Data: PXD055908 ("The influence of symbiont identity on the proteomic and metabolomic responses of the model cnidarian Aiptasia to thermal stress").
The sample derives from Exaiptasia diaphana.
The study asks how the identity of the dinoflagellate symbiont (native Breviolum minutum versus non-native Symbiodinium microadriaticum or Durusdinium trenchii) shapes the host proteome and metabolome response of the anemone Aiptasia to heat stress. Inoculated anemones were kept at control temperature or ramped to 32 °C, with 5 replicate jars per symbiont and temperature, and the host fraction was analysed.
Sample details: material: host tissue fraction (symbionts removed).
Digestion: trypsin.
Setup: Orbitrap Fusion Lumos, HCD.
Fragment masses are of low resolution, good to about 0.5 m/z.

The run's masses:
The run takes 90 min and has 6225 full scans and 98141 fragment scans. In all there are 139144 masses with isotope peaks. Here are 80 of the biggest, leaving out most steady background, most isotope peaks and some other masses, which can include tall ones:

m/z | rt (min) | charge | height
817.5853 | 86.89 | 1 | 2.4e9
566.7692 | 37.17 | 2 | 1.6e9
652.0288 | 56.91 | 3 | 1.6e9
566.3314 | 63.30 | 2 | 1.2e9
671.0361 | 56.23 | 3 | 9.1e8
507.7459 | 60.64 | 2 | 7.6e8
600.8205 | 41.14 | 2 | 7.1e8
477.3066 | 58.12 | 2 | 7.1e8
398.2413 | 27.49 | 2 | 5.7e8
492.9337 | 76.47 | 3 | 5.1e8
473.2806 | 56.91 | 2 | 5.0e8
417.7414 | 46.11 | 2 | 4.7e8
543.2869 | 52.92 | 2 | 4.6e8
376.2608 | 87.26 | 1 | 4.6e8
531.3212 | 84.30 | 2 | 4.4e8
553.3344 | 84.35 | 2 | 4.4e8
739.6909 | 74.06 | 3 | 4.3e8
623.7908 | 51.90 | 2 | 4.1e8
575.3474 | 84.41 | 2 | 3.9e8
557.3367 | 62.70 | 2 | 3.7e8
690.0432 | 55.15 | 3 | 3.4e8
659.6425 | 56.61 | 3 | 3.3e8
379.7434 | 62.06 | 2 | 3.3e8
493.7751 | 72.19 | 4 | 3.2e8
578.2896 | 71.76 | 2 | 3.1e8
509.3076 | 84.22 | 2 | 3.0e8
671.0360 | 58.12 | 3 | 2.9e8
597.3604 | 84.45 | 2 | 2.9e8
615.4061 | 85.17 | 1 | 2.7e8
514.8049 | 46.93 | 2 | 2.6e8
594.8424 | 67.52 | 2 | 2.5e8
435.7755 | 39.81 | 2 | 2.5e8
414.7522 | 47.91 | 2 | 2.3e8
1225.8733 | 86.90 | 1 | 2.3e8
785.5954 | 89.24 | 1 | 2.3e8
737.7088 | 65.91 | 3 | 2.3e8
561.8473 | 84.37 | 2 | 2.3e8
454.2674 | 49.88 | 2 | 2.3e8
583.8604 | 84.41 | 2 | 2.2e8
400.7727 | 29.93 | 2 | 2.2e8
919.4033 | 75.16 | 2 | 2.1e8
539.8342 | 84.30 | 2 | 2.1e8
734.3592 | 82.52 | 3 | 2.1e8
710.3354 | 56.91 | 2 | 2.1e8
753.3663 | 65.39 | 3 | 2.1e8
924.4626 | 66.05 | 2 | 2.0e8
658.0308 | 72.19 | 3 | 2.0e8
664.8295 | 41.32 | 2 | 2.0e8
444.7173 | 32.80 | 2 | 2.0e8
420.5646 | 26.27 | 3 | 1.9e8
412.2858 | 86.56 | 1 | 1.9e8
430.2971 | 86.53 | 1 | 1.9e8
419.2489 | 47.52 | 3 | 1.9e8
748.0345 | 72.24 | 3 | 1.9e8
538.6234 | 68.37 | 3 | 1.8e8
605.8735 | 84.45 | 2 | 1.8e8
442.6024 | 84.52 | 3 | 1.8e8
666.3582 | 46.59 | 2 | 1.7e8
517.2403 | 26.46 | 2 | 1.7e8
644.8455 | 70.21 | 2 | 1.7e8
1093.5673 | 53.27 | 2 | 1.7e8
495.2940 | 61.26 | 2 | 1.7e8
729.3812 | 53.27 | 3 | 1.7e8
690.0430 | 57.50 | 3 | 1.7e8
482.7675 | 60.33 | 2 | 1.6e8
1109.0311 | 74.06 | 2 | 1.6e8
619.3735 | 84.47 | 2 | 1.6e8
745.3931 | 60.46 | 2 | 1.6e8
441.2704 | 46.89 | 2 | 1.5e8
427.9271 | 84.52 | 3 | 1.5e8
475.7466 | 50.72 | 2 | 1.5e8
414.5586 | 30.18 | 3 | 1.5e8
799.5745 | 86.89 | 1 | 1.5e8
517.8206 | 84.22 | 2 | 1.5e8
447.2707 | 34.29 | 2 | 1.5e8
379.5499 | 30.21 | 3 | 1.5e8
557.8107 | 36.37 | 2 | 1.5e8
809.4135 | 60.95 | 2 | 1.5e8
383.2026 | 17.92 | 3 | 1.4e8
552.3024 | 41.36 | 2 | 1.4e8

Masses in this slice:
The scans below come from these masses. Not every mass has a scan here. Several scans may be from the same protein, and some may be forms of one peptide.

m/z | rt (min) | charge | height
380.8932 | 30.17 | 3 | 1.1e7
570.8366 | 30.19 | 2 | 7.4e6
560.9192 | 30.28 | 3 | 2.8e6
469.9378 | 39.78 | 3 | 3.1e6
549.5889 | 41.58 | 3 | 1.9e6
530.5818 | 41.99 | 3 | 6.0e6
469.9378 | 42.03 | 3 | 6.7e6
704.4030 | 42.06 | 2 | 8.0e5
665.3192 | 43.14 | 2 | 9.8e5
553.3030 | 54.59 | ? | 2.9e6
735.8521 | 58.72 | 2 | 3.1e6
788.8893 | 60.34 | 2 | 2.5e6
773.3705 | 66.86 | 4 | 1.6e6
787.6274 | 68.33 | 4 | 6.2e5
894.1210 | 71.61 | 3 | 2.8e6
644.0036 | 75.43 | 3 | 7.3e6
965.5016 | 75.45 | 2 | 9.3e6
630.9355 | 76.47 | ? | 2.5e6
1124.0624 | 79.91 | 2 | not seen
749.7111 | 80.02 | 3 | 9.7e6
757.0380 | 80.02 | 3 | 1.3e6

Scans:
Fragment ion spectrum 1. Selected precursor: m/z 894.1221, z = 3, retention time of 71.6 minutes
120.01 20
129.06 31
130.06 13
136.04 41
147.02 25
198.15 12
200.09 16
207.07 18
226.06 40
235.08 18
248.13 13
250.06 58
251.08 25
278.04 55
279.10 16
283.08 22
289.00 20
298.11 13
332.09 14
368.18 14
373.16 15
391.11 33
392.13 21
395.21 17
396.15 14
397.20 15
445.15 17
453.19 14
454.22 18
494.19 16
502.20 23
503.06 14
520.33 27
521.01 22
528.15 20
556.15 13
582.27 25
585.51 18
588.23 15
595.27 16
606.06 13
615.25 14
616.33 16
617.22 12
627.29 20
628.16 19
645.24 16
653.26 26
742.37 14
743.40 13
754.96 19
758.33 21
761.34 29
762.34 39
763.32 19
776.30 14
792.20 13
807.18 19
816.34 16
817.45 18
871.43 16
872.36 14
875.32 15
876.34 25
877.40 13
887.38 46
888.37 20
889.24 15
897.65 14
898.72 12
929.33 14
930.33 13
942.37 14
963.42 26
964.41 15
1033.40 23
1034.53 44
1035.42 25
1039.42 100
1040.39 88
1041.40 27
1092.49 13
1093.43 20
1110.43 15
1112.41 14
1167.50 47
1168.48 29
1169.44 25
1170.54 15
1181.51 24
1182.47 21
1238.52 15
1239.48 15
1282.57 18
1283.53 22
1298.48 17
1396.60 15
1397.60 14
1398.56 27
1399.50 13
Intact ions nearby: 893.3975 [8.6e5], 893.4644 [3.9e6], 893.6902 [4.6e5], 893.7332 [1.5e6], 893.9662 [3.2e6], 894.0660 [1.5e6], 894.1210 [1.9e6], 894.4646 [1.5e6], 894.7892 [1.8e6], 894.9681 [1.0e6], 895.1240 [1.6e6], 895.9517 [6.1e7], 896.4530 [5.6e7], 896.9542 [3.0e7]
Match: AYAKGPGLEPQGIC[+57.0215]AGAPAEFTVFTK
Chance of being right: 0.99
Source protein: Calponin-homology (CH) domain-containing protein (A0A913WYH0)
Ion assignments: y1 (147.02) | y2 (248.13) | y3 (395.21) | y3++ (198.15) | y4 (494.19) | y5 (595.27) | y5++ (298.11) | y6 (742.37) | y7 (871.43) | y8 (942.37) | y9 (1039.42) | y9++ (520.33) | y10 (1110.43) | y11 (1167.50) | y12 (1238.52) | y13 (1398.56) | y17++ (897.65) | b2 (235.08) | b6 (588.23) | b7 (645.24) | b8 (758.33) | b9 (887.38) | b11 (1112.41) | b13 (1282.57) | y1-H2O (129.06) | y10-H2O (1092.49) | y10-NH3 (1093.43) | b21-H2O++ (1034.53) | a2 (207.07) | a3 (278.04) | imm. F (120.01) | imm. Y (136.04) | b9 13C (888.37) | y11 13C (1168.48) | y13 13C (1399.50)

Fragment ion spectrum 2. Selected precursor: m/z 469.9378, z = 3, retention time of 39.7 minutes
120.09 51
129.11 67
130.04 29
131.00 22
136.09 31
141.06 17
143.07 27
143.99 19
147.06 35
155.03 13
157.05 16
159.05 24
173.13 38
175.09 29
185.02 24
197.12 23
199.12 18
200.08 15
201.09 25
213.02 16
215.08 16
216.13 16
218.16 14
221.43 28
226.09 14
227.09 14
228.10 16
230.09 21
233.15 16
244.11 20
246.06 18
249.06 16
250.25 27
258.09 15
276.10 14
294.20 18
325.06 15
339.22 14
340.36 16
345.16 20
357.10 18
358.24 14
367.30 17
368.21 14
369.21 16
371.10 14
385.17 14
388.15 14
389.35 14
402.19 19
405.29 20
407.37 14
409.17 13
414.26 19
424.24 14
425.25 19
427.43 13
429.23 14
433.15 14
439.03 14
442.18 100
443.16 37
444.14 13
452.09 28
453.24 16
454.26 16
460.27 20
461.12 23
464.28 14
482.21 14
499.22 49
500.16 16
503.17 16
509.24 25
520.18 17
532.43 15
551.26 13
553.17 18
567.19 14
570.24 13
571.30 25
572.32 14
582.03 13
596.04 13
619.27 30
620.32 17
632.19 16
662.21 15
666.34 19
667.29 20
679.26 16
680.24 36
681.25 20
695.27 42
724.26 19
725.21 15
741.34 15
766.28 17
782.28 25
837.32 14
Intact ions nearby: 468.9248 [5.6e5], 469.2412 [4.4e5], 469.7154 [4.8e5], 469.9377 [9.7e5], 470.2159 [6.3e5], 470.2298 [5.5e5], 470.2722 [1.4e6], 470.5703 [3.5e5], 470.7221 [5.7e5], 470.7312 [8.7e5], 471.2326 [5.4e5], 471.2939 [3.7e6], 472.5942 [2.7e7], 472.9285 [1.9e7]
Match: [+57.0215]-VKVEGPGIEPGIR
Chance of being right: 0.60
Runners-up: VKVE[+57.0215]GPGIEPGIR (0.20); another sequence or form (0.20)
Same sequence; the site is what is uncertain.
Source protein: Calponin-homology (CH) domain-containing protein (A0A913WYH0)
Ion assignments, assuming the first: y1 (175.09) | y3 (345.16) | y3++ (173.13) | y4 (442.18) | y5 (571.30) | y7 (741.34) | b5 (570.24) | b6 (667.29) | b8 (837.32) | b10++ (532.43) | a1 (129.11) | b1 or y1-H2O (157.05) | y4 13C (443.16)

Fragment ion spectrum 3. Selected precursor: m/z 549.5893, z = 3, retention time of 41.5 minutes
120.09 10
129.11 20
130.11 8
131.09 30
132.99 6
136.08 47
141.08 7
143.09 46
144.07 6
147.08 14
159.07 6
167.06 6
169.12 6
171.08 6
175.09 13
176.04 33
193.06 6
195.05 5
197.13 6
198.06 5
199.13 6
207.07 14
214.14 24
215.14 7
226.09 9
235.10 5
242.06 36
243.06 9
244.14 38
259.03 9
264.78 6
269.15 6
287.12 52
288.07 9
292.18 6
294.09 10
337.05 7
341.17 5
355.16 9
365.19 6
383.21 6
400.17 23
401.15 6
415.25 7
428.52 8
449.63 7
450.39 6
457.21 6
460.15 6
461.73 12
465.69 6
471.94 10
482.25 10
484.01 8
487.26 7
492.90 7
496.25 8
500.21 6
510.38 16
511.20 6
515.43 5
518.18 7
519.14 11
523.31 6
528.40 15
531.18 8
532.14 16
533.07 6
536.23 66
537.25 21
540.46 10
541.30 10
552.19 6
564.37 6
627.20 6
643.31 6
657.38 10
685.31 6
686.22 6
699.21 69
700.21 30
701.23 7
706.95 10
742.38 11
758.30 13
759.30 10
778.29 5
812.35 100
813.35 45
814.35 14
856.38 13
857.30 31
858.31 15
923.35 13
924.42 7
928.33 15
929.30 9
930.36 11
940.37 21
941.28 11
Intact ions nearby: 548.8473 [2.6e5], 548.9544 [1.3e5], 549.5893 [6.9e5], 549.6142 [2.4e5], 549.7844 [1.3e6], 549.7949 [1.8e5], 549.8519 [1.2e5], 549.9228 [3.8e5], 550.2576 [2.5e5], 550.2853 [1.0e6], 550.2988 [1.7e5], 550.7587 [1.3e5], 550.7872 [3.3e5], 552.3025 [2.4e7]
Match: YAVH[+57.0215]VTC[+57.0215]GDDDIPK
Chance of being right: 0.30
Runners-up: [+57.0215]-YAVHVTC[+57.0215]GDDDIPK (0.10); another sequence or form (0.60)
Same sequence; the site is what is uncertain.
Source protein: Calponin-homology (CH) domain-containing protein (A0A913WYH0), if the peptide is right
Ion assignments, assuming the first: y1 (147.08) | y2 (244.14) | y8++ (460.15) | y11++ (657.38) | y12++ (706.95) | b2 (235.10) | b4 (528.40) | b5 (627.20) | y1-H2O (129.11) | y2-H2O (226.09) | y6-NH3 (685.31) | a2 (207.07) | imm. Y (136.08)

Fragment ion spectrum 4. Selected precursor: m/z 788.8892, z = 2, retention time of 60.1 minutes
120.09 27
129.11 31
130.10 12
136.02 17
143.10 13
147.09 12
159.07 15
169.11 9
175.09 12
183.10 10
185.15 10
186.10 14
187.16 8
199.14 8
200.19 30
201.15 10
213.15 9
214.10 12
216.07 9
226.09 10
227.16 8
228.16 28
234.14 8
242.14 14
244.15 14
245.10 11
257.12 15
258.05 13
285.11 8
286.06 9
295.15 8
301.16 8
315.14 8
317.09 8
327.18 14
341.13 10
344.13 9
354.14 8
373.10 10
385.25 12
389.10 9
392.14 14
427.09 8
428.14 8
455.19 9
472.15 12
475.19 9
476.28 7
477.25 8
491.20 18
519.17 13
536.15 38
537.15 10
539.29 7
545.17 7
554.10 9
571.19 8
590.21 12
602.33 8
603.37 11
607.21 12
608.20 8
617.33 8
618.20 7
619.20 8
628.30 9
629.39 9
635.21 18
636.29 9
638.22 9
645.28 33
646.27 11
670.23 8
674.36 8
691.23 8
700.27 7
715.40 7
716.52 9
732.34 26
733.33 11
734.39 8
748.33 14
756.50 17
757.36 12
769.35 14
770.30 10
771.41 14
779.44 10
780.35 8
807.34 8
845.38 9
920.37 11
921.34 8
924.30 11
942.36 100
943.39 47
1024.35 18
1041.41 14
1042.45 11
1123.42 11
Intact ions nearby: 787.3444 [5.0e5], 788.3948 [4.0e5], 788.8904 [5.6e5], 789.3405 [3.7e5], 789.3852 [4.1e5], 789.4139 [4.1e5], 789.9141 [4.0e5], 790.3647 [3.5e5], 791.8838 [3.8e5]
Match: [+57.0215]-SPFM[+15.9949]VPISPAGDASK
Chance of being right: 0.85
Runners-up: another sequence or form (0.15)
Source protein: Calponin-homology (CH) domain-containing protein (A0A913WYH0)
Ion assignments: y1 (147.09) | y2 (234.14) | y5 (477.25) | y7 (645.28) | y10 (942.36) | y11 (1041.41) | b2 (242.14) | b3 (389.10) | b4 (536.15) | b5 (635.21) | y1-H2O (129.11) | y2-H2O (216.07) | b5-H2O (617.33) | a2 (214.10) | a5 (607.21) | b6 or y8 (732.34) | y9 or b7 (845.38) | imm. F (120.09) | b4 13C (537.15) | b5 13C (636.29) | y7 13C (646.27) | y10 13C (943.39) | y11 13C (1042.45)

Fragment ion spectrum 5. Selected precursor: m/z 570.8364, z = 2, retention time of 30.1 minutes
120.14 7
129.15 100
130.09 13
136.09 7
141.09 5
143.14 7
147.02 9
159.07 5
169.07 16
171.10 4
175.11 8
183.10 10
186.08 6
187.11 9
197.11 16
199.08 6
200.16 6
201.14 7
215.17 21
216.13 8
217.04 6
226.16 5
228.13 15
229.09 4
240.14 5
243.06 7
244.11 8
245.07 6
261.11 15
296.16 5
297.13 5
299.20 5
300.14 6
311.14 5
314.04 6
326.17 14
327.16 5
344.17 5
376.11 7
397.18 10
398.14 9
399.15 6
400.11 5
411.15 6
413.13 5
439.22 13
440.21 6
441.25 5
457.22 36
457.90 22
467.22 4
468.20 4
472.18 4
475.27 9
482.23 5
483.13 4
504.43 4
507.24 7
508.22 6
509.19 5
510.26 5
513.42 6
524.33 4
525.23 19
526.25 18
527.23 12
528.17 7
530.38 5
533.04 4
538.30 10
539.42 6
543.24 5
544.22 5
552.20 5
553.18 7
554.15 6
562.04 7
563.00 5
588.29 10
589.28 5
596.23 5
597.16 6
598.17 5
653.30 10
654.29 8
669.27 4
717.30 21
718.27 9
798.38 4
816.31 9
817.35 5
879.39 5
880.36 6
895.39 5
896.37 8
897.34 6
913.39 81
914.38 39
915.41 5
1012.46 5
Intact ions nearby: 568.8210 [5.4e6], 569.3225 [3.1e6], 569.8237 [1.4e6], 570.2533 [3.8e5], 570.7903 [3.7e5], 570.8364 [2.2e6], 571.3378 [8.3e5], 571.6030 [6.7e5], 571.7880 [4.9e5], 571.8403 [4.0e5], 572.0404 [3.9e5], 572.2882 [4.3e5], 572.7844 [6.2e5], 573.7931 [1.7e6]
Match: KVPVEIVDNK
Chance of being right: 0.99
Source protein: Calponin-homology (CH) domain-containing protein (A0A913WYH0)
Ion assignments: y1 (147.02) | y2 (261.11) | y3 (376.11) | y4 (475.27) | y5 (588.29) | y6 (717.30) | y7 (816.31) | y8 (913.39) | y9 (1012.46) | b2 (228.13) | b5 (553.18) | b8 (880.36) | y1-H2O (129.15) | y2-H2O (243.06) | y2-NH3 (244.11) | y7-H2O (798.38) | y8-H2O (895.39) | y8-NH3 (896.37) | a5 (525.23) | y8++ or y4-H2O (457.22) | y5 13C (589.28) | y6 13C (718.27) | y7 13C (817.35) | y8 13C (914.38)

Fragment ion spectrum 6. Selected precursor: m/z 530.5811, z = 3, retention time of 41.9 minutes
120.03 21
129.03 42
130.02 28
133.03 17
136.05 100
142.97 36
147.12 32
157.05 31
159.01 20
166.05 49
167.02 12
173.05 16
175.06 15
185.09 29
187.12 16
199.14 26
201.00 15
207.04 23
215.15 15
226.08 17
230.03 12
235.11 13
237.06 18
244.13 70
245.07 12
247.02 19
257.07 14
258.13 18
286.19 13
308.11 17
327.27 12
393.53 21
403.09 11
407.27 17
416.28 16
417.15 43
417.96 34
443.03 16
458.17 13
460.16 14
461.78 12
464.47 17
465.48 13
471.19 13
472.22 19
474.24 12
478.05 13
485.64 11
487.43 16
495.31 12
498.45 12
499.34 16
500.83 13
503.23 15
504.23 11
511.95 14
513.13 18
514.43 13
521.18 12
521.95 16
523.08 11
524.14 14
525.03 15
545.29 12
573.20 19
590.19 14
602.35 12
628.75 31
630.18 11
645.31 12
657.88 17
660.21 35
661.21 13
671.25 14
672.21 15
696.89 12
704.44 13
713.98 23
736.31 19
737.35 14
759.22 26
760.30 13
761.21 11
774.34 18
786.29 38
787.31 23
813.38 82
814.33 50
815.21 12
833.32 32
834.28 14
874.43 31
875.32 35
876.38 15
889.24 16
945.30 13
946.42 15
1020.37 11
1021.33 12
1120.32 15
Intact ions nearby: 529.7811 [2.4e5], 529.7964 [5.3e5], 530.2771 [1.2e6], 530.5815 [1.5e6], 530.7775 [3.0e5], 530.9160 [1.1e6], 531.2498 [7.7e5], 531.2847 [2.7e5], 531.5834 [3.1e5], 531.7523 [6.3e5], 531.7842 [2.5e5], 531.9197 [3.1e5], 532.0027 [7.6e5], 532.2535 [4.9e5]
Match: YAVHVTC[+57.0215]GDDDIPK
Chance of being right: 0.99
Source protein: Calponin-homology (CH) domain-containing protein (A0A913WYH0)
Ion assignments: y1 (147.12) | y2 (244.13) | y4 (472.22) | y7 (759.22) | y8++ (460.16) | y9 (1020.37) | y11++ (628.75) | y13++ (713.98) | b2 (235.11) | b4 (471.19) | b6 (671.25) | b7++ (416.28) | y1-H2O (129.03) | a2 (207.04) | imm. Y (136.05) | y7 13C (760.30)

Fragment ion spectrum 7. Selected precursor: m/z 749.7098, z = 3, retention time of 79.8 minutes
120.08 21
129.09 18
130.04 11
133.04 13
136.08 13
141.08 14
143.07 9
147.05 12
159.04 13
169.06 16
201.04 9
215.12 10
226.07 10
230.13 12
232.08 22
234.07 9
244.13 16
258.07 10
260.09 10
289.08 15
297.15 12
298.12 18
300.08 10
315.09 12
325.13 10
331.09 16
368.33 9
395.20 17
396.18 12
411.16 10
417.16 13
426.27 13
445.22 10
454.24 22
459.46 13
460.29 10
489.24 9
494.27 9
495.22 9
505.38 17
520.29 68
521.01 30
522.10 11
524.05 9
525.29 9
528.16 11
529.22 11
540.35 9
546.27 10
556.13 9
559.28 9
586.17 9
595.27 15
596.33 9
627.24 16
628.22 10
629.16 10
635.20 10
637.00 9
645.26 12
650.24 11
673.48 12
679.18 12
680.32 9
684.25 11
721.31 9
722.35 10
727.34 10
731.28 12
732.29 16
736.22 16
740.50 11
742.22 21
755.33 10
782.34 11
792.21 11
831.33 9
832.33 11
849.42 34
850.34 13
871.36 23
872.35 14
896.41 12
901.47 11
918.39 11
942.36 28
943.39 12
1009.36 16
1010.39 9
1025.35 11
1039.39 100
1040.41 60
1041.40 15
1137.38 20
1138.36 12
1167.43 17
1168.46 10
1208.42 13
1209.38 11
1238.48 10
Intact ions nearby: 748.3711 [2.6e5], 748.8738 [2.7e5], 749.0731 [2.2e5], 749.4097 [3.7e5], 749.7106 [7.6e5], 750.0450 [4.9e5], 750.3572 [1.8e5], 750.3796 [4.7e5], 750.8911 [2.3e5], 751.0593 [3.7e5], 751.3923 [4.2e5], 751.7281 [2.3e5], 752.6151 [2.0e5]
Relative to scan 1, this peptide measures about 433.24 Da lighter. The peaks in common include scan 1's y5, y6, y7, y8, y9, y9++, y11 and y12. Moved by the same mass: scan 1's b8 to 325.13 (b4 here), b11 to 679.18 (b7 here).
Match: GPGLEPQGIC[+57.0215]AGAPAEFTVFTK
Chance of being right: 0.99
Source protein: Calponin-homology (CH) domain-containing protein (A0A913WYH0)
Ion assignments: y1 (147.05) | y3 (395.20) | y4 (494.27) | y5 (595.27) | y6 (742.22) | y7 (871.36) | y8 (942.36) | y9 (1039.39) | y9++ (520.29) | y11 (1167.43) | y12 (1238.48) | b4 (325.13) | b7 (679.18) | b8 (736.22) | b10 (1009.36) | b12 (1137.38) | b13 (1208.42) | b9-H2O (831.33) | b9-NH3 (832.33) | b9 or y16++ (849.42) | imm. F (120.08) | y7 13C (872.35) | y8 13C (943.39) | b10 13C (1010.39) | y9 13C (1040.41) | b12 13C (1138.36) | y11 13C (1168.46) | b13 13C (1209.38)

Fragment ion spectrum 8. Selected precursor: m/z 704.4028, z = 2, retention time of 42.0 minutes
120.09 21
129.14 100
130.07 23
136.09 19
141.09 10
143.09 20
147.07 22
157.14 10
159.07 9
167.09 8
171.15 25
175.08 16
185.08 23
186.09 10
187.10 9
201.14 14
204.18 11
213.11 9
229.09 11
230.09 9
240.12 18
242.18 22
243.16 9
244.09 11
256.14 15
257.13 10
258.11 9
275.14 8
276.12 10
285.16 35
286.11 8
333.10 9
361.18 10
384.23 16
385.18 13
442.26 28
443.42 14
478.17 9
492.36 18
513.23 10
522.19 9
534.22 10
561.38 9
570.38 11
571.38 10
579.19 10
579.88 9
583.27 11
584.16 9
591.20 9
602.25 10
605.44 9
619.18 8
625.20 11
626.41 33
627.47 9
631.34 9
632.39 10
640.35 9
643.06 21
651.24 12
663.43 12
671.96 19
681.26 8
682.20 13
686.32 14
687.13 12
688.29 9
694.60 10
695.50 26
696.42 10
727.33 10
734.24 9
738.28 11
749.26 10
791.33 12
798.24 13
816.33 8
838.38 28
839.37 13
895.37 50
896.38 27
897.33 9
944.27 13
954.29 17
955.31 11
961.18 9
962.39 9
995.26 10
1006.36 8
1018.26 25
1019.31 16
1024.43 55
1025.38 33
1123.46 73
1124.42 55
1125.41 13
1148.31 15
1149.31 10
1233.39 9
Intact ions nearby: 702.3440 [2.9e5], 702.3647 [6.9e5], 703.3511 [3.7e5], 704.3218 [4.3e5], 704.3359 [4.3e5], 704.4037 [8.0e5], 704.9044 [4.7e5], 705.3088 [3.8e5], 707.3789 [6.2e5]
Match: [+57.0215]-VKVEGPGIEPGIR
Chance of being right: 0.85
Runners-up: another sequence or form (0.15)
Source protein: Calponin-homology (CH) domain-containing protein (A0A913WYH0)
Ion assignments: y1 (175.08) | y4 (442.26) | y8 (838.38) | y9 (895.37) | y10 (1024.43) | y11 (1123.46) | y12++ (626.41) | b2 (285.16) | b3 (384.23) | b4 (513.23) | b5 (570.38) | a1 (129.14) | precursor-H2O++ (695.50) | y8 13C (839.37) | y9 13C (896.38) | y10 13C (1025.38) | y11 13C (1124.42)

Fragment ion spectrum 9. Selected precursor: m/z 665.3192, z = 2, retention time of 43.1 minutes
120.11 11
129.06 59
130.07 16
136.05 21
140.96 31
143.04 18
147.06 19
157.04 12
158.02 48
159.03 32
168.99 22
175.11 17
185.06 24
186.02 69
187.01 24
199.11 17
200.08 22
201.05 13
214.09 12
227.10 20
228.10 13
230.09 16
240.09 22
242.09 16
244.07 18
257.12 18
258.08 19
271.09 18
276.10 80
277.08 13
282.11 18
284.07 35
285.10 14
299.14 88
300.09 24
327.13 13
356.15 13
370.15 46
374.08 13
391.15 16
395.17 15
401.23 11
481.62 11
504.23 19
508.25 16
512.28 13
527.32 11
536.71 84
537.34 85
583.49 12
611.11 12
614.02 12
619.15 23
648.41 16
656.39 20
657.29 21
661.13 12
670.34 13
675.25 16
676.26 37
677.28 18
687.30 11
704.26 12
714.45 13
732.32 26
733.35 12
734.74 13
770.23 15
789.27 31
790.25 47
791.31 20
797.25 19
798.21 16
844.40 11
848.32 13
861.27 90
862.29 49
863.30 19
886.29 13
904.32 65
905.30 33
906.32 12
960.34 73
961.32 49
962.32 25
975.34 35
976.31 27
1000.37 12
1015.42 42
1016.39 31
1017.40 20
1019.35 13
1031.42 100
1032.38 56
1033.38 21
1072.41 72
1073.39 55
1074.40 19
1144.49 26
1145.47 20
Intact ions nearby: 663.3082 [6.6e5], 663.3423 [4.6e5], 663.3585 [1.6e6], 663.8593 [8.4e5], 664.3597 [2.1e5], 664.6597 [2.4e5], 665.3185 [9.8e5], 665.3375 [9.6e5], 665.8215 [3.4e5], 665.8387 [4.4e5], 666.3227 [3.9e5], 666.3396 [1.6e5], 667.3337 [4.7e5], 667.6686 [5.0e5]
Match: AGEPADID[+57.0215]IDTR
Chance of being right: 0.60
Runners-up: AGEPAD[+57.0215]IDIDTR (0.15); another sequence or form (0.25)
Same sequence; the site is what is uncertain.
Source protein: Calponin-homology (CH) domain-containing protein (A0A913WYH0), if the peptide is right
Ion assignments, assuming the first: y1 (175.11) | y2 (276.10) | y3 (391.15) | y4 (504.23) | y5 (676.26) | y6 (789.27) | y6++ (395.17) | y7 (904.32) | y8 (975.34) | y9 (1072.41) | y9++ (536.71) | b2 (129.06) | y1-H2O (157.04) | y3-NH3 (374.08) | y7-H2O (886.29) | b3-H2O (240.09) | a3 (230.09) | a4 (327.13) | b3 or y2-H2O (258.08) | precursor-H2O++ (656.39) | y5 13C (677.28) | y7 13C (905.30) | y8 13C (976.31) | y9 13C (1073.39)

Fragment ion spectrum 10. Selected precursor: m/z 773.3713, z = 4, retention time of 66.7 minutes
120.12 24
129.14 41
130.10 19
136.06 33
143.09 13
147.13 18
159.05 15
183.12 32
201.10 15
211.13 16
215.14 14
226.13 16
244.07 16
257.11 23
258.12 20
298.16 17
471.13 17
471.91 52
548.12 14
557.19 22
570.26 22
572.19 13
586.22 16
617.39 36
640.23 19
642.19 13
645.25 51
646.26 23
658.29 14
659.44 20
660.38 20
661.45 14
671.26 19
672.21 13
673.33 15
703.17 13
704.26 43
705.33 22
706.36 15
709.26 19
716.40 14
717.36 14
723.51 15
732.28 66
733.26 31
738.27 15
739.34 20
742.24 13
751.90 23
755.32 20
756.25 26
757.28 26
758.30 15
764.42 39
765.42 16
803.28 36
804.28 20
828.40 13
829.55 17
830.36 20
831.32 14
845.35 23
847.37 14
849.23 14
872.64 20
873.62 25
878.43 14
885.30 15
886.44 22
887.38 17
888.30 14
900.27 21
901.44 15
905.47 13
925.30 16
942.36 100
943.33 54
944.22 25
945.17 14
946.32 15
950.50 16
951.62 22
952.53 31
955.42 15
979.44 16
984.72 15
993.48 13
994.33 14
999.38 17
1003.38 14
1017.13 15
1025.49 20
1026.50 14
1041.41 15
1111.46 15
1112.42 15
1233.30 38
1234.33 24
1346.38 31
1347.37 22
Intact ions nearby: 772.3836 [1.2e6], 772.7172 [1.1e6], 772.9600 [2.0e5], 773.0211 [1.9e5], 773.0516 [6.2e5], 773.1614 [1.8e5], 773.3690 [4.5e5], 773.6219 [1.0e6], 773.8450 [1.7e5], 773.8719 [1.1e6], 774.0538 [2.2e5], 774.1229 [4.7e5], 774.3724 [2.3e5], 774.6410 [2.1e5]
Relative to scan 4, the neutral mass is about 1513.69 Da heavier. The peaks in common include scan 4's y1, y7, y10 and y11.
Match: YAVHVTC[+57.0215]GDDDIPKSPFM[+15.9949]VPISPAGDASK
Chance of being right: 0.99
Source protein: Calponin-homology (CH) domain-containing protein (A0A913WYH0)
Ion assignments: y1 (147.13) | y6 (548.12) | y7 (645.25) | y8 (732.28) | y9 (845.35) | y10 (942.36) | y10++ (471.91) | y11 (1041.41) | b4 (471.13) | b5 (570.26) | b6 (671.26) | b9 (1003.38) | b11 (1233.30) | b11++ (617.39) | b12 (1346.38) | b16++ (878.43) | b18++ (1025.49) | a7 (803.28) | imm. F (120.12) | imm. Y (136.06) | y7 13C (646.26) | y8 13C (733.26) | y10 13C (943.33) | b11 13C (1234.33) | b12 13C (1347.37)

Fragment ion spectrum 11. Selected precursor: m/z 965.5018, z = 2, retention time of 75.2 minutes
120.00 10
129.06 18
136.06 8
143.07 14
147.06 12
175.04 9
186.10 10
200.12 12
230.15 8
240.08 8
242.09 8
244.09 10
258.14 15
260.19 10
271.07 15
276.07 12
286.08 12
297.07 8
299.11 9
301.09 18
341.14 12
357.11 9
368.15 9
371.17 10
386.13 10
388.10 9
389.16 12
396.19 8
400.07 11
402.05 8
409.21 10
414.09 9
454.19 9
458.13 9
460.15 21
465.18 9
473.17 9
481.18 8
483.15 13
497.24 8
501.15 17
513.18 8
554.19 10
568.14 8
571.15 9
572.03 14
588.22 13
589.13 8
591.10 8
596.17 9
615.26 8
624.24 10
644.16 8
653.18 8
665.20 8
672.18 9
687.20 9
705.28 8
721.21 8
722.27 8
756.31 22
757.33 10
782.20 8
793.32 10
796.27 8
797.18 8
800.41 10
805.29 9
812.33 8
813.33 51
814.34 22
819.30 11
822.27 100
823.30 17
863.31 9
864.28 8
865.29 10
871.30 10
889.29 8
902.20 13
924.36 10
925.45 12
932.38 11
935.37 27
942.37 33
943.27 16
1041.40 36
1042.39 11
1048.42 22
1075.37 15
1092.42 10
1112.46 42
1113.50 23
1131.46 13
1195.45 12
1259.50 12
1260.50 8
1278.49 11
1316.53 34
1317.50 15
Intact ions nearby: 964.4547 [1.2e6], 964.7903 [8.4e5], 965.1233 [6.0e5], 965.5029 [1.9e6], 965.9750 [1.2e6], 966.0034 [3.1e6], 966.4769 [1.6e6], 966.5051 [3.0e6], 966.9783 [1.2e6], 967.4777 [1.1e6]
Match: GAGIDSLGFAVEGPAQAEIK
Chance of being right: 0.99
Source protein: Calponin-homology (CH) domain-containing protein (A0A913WYH0)
Ion assignments: y1 (147.06) | y2 (260.19) | y3 (389.16) | y4 (460.15) | y5 (588.22) | y7 (756.31) | y8 (813.33) | y9 (942.37) | y10 (1041.40) | y11 (1112.46) | y12 (1259.50) | y13 (1316.53) | b3 (186.10) | b4 (299.11) | b5 (414.09) | b6 (501.15) | b10 (889.29) | y2-H2O (242.09) | y3-H2O (371.17) | y5-NH3 (571.15) | y8-NH3 (796.27) | y9-H2O (924.36) | b6-H2O (483.15) | b7-H2O (596.17) | b8-H2O (653.18) | b10-H2O (871.30) | a4 (271.07) | a5 (386.13) | a6 (473.17) | b2 or y1-H2O (129.06) | imm. F (120.00) | y7 13C (757.33) | y8 13C (814.34) | y9 13C (943.27) | y10 13C (1042.39) | y11 13C (1113.50) | y12 13C (1260.50) | y13 13C (1317.50)

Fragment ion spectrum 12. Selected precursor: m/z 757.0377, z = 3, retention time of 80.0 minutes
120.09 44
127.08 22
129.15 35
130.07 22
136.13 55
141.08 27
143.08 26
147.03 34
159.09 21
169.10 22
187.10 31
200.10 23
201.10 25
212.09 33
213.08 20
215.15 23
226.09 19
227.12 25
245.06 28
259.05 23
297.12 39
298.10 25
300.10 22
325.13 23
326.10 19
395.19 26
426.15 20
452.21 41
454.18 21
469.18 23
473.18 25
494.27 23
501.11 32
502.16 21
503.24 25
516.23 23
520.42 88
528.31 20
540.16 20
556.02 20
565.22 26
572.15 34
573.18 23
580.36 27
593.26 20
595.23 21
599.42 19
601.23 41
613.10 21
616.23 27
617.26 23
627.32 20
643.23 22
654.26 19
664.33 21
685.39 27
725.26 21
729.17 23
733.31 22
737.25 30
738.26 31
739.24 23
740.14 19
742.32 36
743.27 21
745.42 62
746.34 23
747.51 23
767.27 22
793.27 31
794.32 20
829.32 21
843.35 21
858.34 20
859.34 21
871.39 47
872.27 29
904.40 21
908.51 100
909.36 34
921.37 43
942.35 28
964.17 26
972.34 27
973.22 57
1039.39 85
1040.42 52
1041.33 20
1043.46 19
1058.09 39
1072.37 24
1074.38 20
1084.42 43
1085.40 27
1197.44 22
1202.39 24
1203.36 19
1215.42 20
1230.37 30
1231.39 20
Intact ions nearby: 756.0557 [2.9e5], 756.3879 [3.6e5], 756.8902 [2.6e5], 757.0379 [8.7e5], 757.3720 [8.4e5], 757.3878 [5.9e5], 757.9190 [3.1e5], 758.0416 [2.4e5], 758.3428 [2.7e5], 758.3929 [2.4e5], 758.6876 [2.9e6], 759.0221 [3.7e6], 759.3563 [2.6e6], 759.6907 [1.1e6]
Match: no reliable match

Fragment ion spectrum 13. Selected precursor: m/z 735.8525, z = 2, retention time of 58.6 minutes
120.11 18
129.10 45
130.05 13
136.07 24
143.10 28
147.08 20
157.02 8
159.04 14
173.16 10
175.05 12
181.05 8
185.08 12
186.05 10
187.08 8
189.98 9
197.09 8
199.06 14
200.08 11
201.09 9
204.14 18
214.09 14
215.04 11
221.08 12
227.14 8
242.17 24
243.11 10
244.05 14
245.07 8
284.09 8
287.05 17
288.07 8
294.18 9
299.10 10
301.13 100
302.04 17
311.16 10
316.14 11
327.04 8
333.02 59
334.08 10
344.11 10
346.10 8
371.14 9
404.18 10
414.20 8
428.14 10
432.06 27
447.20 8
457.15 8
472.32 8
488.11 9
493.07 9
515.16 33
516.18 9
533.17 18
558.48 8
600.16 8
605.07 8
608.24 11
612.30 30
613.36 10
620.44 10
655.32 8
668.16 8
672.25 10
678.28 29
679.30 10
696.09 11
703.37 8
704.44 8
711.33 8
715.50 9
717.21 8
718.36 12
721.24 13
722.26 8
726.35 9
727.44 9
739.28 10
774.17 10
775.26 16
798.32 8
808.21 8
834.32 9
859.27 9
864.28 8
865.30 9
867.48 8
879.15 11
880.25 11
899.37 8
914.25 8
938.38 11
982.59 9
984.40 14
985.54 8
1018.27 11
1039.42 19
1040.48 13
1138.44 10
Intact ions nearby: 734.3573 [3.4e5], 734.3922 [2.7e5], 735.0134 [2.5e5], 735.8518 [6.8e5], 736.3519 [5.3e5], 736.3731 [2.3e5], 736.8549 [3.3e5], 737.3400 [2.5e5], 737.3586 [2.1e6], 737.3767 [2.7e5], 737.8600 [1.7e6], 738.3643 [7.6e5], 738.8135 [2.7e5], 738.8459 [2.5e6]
Match: [+57.0215]-C[+57.0215]DVTYYPTIPGK
Chance of being right: 0.60
Runners-up: C[+57.0215]D[+57.0215]VTYYPTIPGK (0.15); another sequence or form (0.25)
Same sequence; the site is what is uncertain.
Source protein: Calponin-homology (CH) domain-containing protein (A0A913WYH0), if the peptide is right
Ion assignments, assuming the first: y1 (147.08) | y2 (204.14) | y3 (301.13) | y4 (414.20) | y6 (612.30) | y7 (775.26) | y10 (1138.44) | b2 (333.02) | b3 (432.06) | b4 (533.17) | b5 (696.09) | b6 (859.27) | y1-H2O (129.10) | y3-NH3 (284.09) | b5-H2O (678.28) | a1 (189.98) | a3 (404.18) | a5 (668.16) | y5 or b4-H2O (515.16) | y8 or b7-H2O (938.38) | y9 or b8-H2O (1039.42) | imm. Y (136.07) | y6 13C (613.36) | b5-H2O 13C (679.30)

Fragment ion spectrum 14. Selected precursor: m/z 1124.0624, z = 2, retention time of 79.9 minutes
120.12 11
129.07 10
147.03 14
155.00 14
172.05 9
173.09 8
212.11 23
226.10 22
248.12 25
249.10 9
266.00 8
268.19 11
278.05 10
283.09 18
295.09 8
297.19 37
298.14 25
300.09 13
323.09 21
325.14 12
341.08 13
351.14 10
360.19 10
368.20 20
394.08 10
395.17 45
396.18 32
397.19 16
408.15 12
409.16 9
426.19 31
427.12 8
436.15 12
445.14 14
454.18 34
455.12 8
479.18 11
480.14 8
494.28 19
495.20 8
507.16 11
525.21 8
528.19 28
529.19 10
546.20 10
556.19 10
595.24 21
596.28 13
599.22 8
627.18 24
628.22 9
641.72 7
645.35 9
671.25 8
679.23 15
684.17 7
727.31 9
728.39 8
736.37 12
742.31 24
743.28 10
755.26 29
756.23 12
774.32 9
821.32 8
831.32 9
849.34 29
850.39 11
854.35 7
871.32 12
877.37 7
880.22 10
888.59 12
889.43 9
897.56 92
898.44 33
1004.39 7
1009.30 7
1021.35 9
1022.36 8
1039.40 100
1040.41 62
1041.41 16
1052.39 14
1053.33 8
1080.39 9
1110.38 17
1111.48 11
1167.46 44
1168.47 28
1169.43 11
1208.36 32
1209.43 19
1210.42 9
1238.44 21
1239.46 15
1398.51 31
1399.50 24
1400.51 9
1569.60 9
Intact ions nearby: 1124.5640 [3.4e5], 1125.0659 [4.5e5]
Same neutral mass as scan 7, at another charge and at about the same time. The peaks in common include that scan's y3, y4, y5, y6, y7, y9, y11 and y12.
Match: GPGLEPQGIC[+57.0215]AGAPAEFTVFTK
Chance of being right: 0.99
Source protein: Calponin-homology (CH) domain-containing protein (A0A913WYH0)
Ion assignments: y1 (147.03) | y2 (248.12) | y3 (395.17) | y4 (494.28) | y5 (595.24) | y6 (742.31) | y7 (871.32) | y9 (1039.40) | y10 (1110.38) | y11 (1167.46) | y12 (1238.44) | y13 (1398.51) | y17++ (897.56) | b2 (155.00) | b3 (212.11) | b4 (325.14) | b5 (454.18) | b7 (679.23) | b8 (736.37) | b9 (849.34) | b10 (1009.30) | b11 (1080.39) | b13 (1208.36) | y1-H2O (129.07) | y7-NH3 (854.35) | b5-H2O (436.15) | b9-H2O (831.32) | a5 (426.19) | a9 (821.32) | a11 (1052.39) | imm. F (120.12) | b5 13C (455.12) | y4 13C (495.20) | y6 13C (743.28) | b9 13C (850.39) | y9 13C (1040.41) | y10 13C (1111.48) | y11 13C (1168.47) | b13 13C (1209.43) | y12 13C (1239.46) | y13 13C (1399.50)

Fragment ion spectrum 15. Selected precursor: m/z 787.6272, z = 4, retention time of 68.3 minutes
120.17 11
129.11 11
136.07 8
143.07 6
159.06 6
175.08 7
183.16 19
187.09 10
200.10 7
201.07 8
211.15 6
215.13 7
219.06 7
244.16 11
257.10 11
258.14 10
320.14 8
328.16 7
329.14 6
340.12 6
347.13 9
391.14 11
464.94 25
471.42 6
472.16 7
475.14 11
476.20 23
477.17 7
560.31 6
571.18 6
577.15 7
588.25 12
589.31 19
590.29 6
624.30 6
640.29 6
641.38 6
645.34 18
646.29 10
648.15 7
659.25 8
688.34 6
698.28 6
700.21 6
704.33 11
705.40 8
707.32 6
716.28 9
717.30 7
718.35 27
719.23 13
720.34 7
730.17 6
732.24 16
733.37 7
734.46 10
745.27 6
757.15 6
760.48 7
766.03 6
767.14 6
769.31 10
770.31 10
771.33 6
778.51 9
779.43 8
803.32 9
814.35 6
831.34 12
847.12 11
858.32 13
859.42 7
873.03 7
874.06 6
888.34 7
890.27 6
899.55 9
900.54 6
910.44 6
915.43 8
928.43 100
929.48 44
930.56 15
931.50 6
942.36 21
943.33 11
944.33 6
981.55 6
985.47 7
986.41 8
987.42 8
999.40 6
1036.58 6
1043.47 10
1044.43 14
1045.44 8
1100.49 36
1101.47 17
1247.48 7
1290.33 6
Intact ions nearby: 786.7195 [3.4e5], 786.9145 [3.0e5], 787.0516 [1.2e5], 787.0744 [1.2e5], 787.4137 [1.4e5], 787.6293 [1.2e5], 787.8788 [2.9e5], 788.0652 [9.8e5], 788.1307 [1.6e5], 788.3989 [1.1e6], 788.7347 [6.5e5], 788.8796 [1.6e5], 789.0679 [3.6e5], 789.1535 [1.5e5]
Match: YAVHVTC[+57.0215]GD[+57.0215]DDIPKSPFM[+15.9949]VPISPAGDASK
Chance of being right: 0.40
Runners-up: YAVHVTC[+57.0215]GDD[+57.0215]DIPKSPFM[+15.9949]VPISPAGDASK (0.10); YAVH[+57.0215]VTC[+57.0215]GDDDIPKSPFM[+15.9949]VPISPAGDASK (0.10); another sequence or form (0.40)
Same sequence; the site is what is uncertain.
Source protein: Calponin-homology (CH) domain-containing protein (A0A913WYH0), if the peptide is right
Ion assignments, assuming the first: y7 (645.34) | y8 (732.24) | y10 (942.36) | y15++ (760.48) | y17++ (873.03) | y19++ (987.42) | y20++ (1044.43) | b7 (831.34) | b8 (888.34) | b10++ (588.25) | b11 (1290.33) | b15++ (858.32) | y1-H2O (129.11) | a7 (803.32) | imm. F (120.17) | imm. Y (136.07) | y7 13C (646.29) | y8 13C (733.37) | y10 13C (943.33)

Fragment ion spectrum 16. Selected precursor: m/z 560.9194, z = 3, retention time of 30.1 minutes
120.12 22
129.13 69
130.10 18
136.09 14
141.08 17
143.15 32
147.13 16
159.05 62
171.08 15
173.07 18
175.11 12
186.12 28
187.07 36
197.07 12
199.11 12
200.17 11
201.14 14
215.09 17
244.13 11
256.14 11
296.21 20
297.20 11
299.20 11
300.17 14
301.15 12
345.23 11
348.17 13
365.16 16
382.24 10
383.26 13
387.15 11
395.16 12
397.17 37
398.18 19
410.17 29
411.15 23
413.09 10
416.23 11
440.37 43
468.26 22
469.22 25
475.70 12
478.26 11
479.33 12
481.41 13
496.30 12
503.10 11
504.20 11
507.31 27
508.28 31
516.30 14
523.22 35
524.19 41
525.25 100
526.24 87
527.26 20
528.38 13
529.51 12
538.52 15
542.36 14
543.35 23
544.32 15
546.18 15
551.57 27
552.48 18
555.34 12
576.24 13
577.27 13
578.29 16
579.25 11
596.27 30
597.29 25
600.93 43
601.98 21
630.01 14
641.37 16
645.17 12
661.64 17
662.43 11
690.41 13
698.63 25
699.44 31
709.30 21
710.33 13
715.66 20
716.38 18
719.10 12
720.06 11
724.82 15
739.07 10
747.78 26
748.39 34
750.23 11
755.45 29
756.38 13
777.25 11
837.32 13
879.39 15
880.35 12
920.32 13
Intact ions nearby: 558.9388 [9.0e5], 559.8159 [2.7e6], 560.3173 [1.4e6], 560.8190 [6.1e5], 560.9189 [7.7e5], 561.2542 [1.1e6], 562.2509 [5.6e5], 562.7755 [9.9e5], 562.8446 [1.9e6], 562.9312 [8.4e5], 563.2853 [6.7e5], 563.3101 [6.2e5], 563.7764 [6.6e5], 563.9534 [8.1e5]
Match: DAGDGDVDVKVM[+15.9949]DGSGK
Chance of being right: 0.99
Source protein: Calponin-homology (CH) domain-containing protein (A0A913WYH0)
Ion assignments: y1 (147.13) | y4 (348.17) | y7 (709.30) | y8 (837.32) | b2 (187.07) | b3 (244.13) | b5 (416.23) | y1-H2O (129.13) | b12-H2O++ (600.93) | a2 (159.05)

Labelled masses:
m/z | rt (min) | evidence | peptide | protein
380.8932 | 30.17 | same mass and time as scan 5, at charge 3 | KVPVEIVDNK | Calponin-homology (CH) domain-containing protein (A0A913WYH0)
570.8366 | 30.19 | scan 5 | KVPVEIVDNK | Calponin-homology (CH) domain-containing protein (A0A913WYH0)
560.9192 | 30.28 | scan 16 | DAGDGDVDVKVM[+15.9949]DGSGK | Calponin-homology (CH) domain-containing protein (A0A913WYH0)
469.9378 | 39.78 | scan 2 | [+57.0215]-VKVEGPGIEPGIR (site uncertain) | Calponin-homology (CH) domain-containing protein (A0A913WYH0)
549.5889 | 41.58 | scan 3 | YAVH[+57.0215]VTC[+57.0215]GDDDIPK (only a guess) | Calponin-homology (CH) domain-containing protein (A0A913WYH0), if the peptide is right
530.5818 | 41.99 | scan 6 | YAVHVTC[+57.0215]GDDDIPK | Calponin-homology (CH) domain-containing protein (A0A913WYH0)
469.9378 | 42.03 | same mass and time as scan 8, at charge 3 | [+57.0215]-VKVEGPGIEPGIR | Calponin-homology (CH) domain-containing protein (A0A913WYH0)
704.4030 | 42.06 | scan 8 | [+57.0215]-VKVEGPGIEPGIR | Calponin-homology (CH) domain-containing protein (A0A913WYH0)
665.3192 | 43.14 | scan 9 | AGEPADID[+57.0215]IDTR (uncertain) | Calponin-homology (CH) domain-containing protein (A0A913WYH0), if the peptide is right
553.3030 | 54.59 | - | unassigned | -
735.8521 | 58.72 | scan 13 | [+57.0215]-C[+57.0215]DVTYYPTIPGK (uncertain) | Calponin-homology (CH) domain-containing protein (A0A913WYH0), if the peptide is right
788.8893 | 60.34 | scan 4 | [+57.0215]-SPFM[+15.9949]VPISPAGDASK | Calponin-homology (CH) domain-containing protein (A0A913WYH0)
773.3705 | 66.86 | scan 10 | YAVHVTC[+57.0215]GDDDIPKSPFM[+15.9949]VPISPAGDASK | Calponin-homology (CH) domain-containing protein (A0A913WYH0)
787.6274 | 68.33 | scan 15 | YAVHVTC[+57.0215]GD[+57.0215]DDIPKSPFM[+15.9949]VPISPAGDASK (only a guess) | Calponin-homology (CH) domain-containing protein (A0A913WYH0), if the peptide is right
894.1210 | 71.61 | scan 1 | AYAKGPGLEPQGIC[+57.0215]AGAPAEFTVFTK | Calponin-homology (CH) domain-containing protein (A0A913WYH0)
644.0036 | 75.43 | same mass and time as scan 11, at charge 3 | GAGIDSLGFAVEGPAQAEIK | Calponin-homology (CH) domain-containing protein (A0A913WYH0)
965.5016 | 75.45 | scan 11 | GAGIDSLGFAVEGPAQAEIK | Calponin-homology (CH) domain-containing protein (A0A913WYH0)
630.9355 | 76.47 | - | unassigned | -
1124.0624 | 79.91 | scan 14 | GPGLEPQGIC[+57.0215]AGAPAEFTVFTK | Calponin-homology (CH) domain-containing protein (A0A913WYH0)
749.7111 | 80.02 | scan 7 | GPGLEPQGIC[+57.0215]AGAPAEFTVFTK | Calponin-homology (CH) domain-containing protein (A0A913WYH0)
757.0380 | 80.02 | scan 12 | unassigned | -

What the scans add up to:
- Scans 1, 2, 4, 5, 6, 7, 8, 10, 11, 14 and 16: 9 peptides of Calponin-homology (CH) domain-containing protein (A0A913WYH0). These scans cover residues 895-914, 935-1016 and 1153-1165 of its 3233 residues. Scans 3, 9, 13 and 15 may belong here too.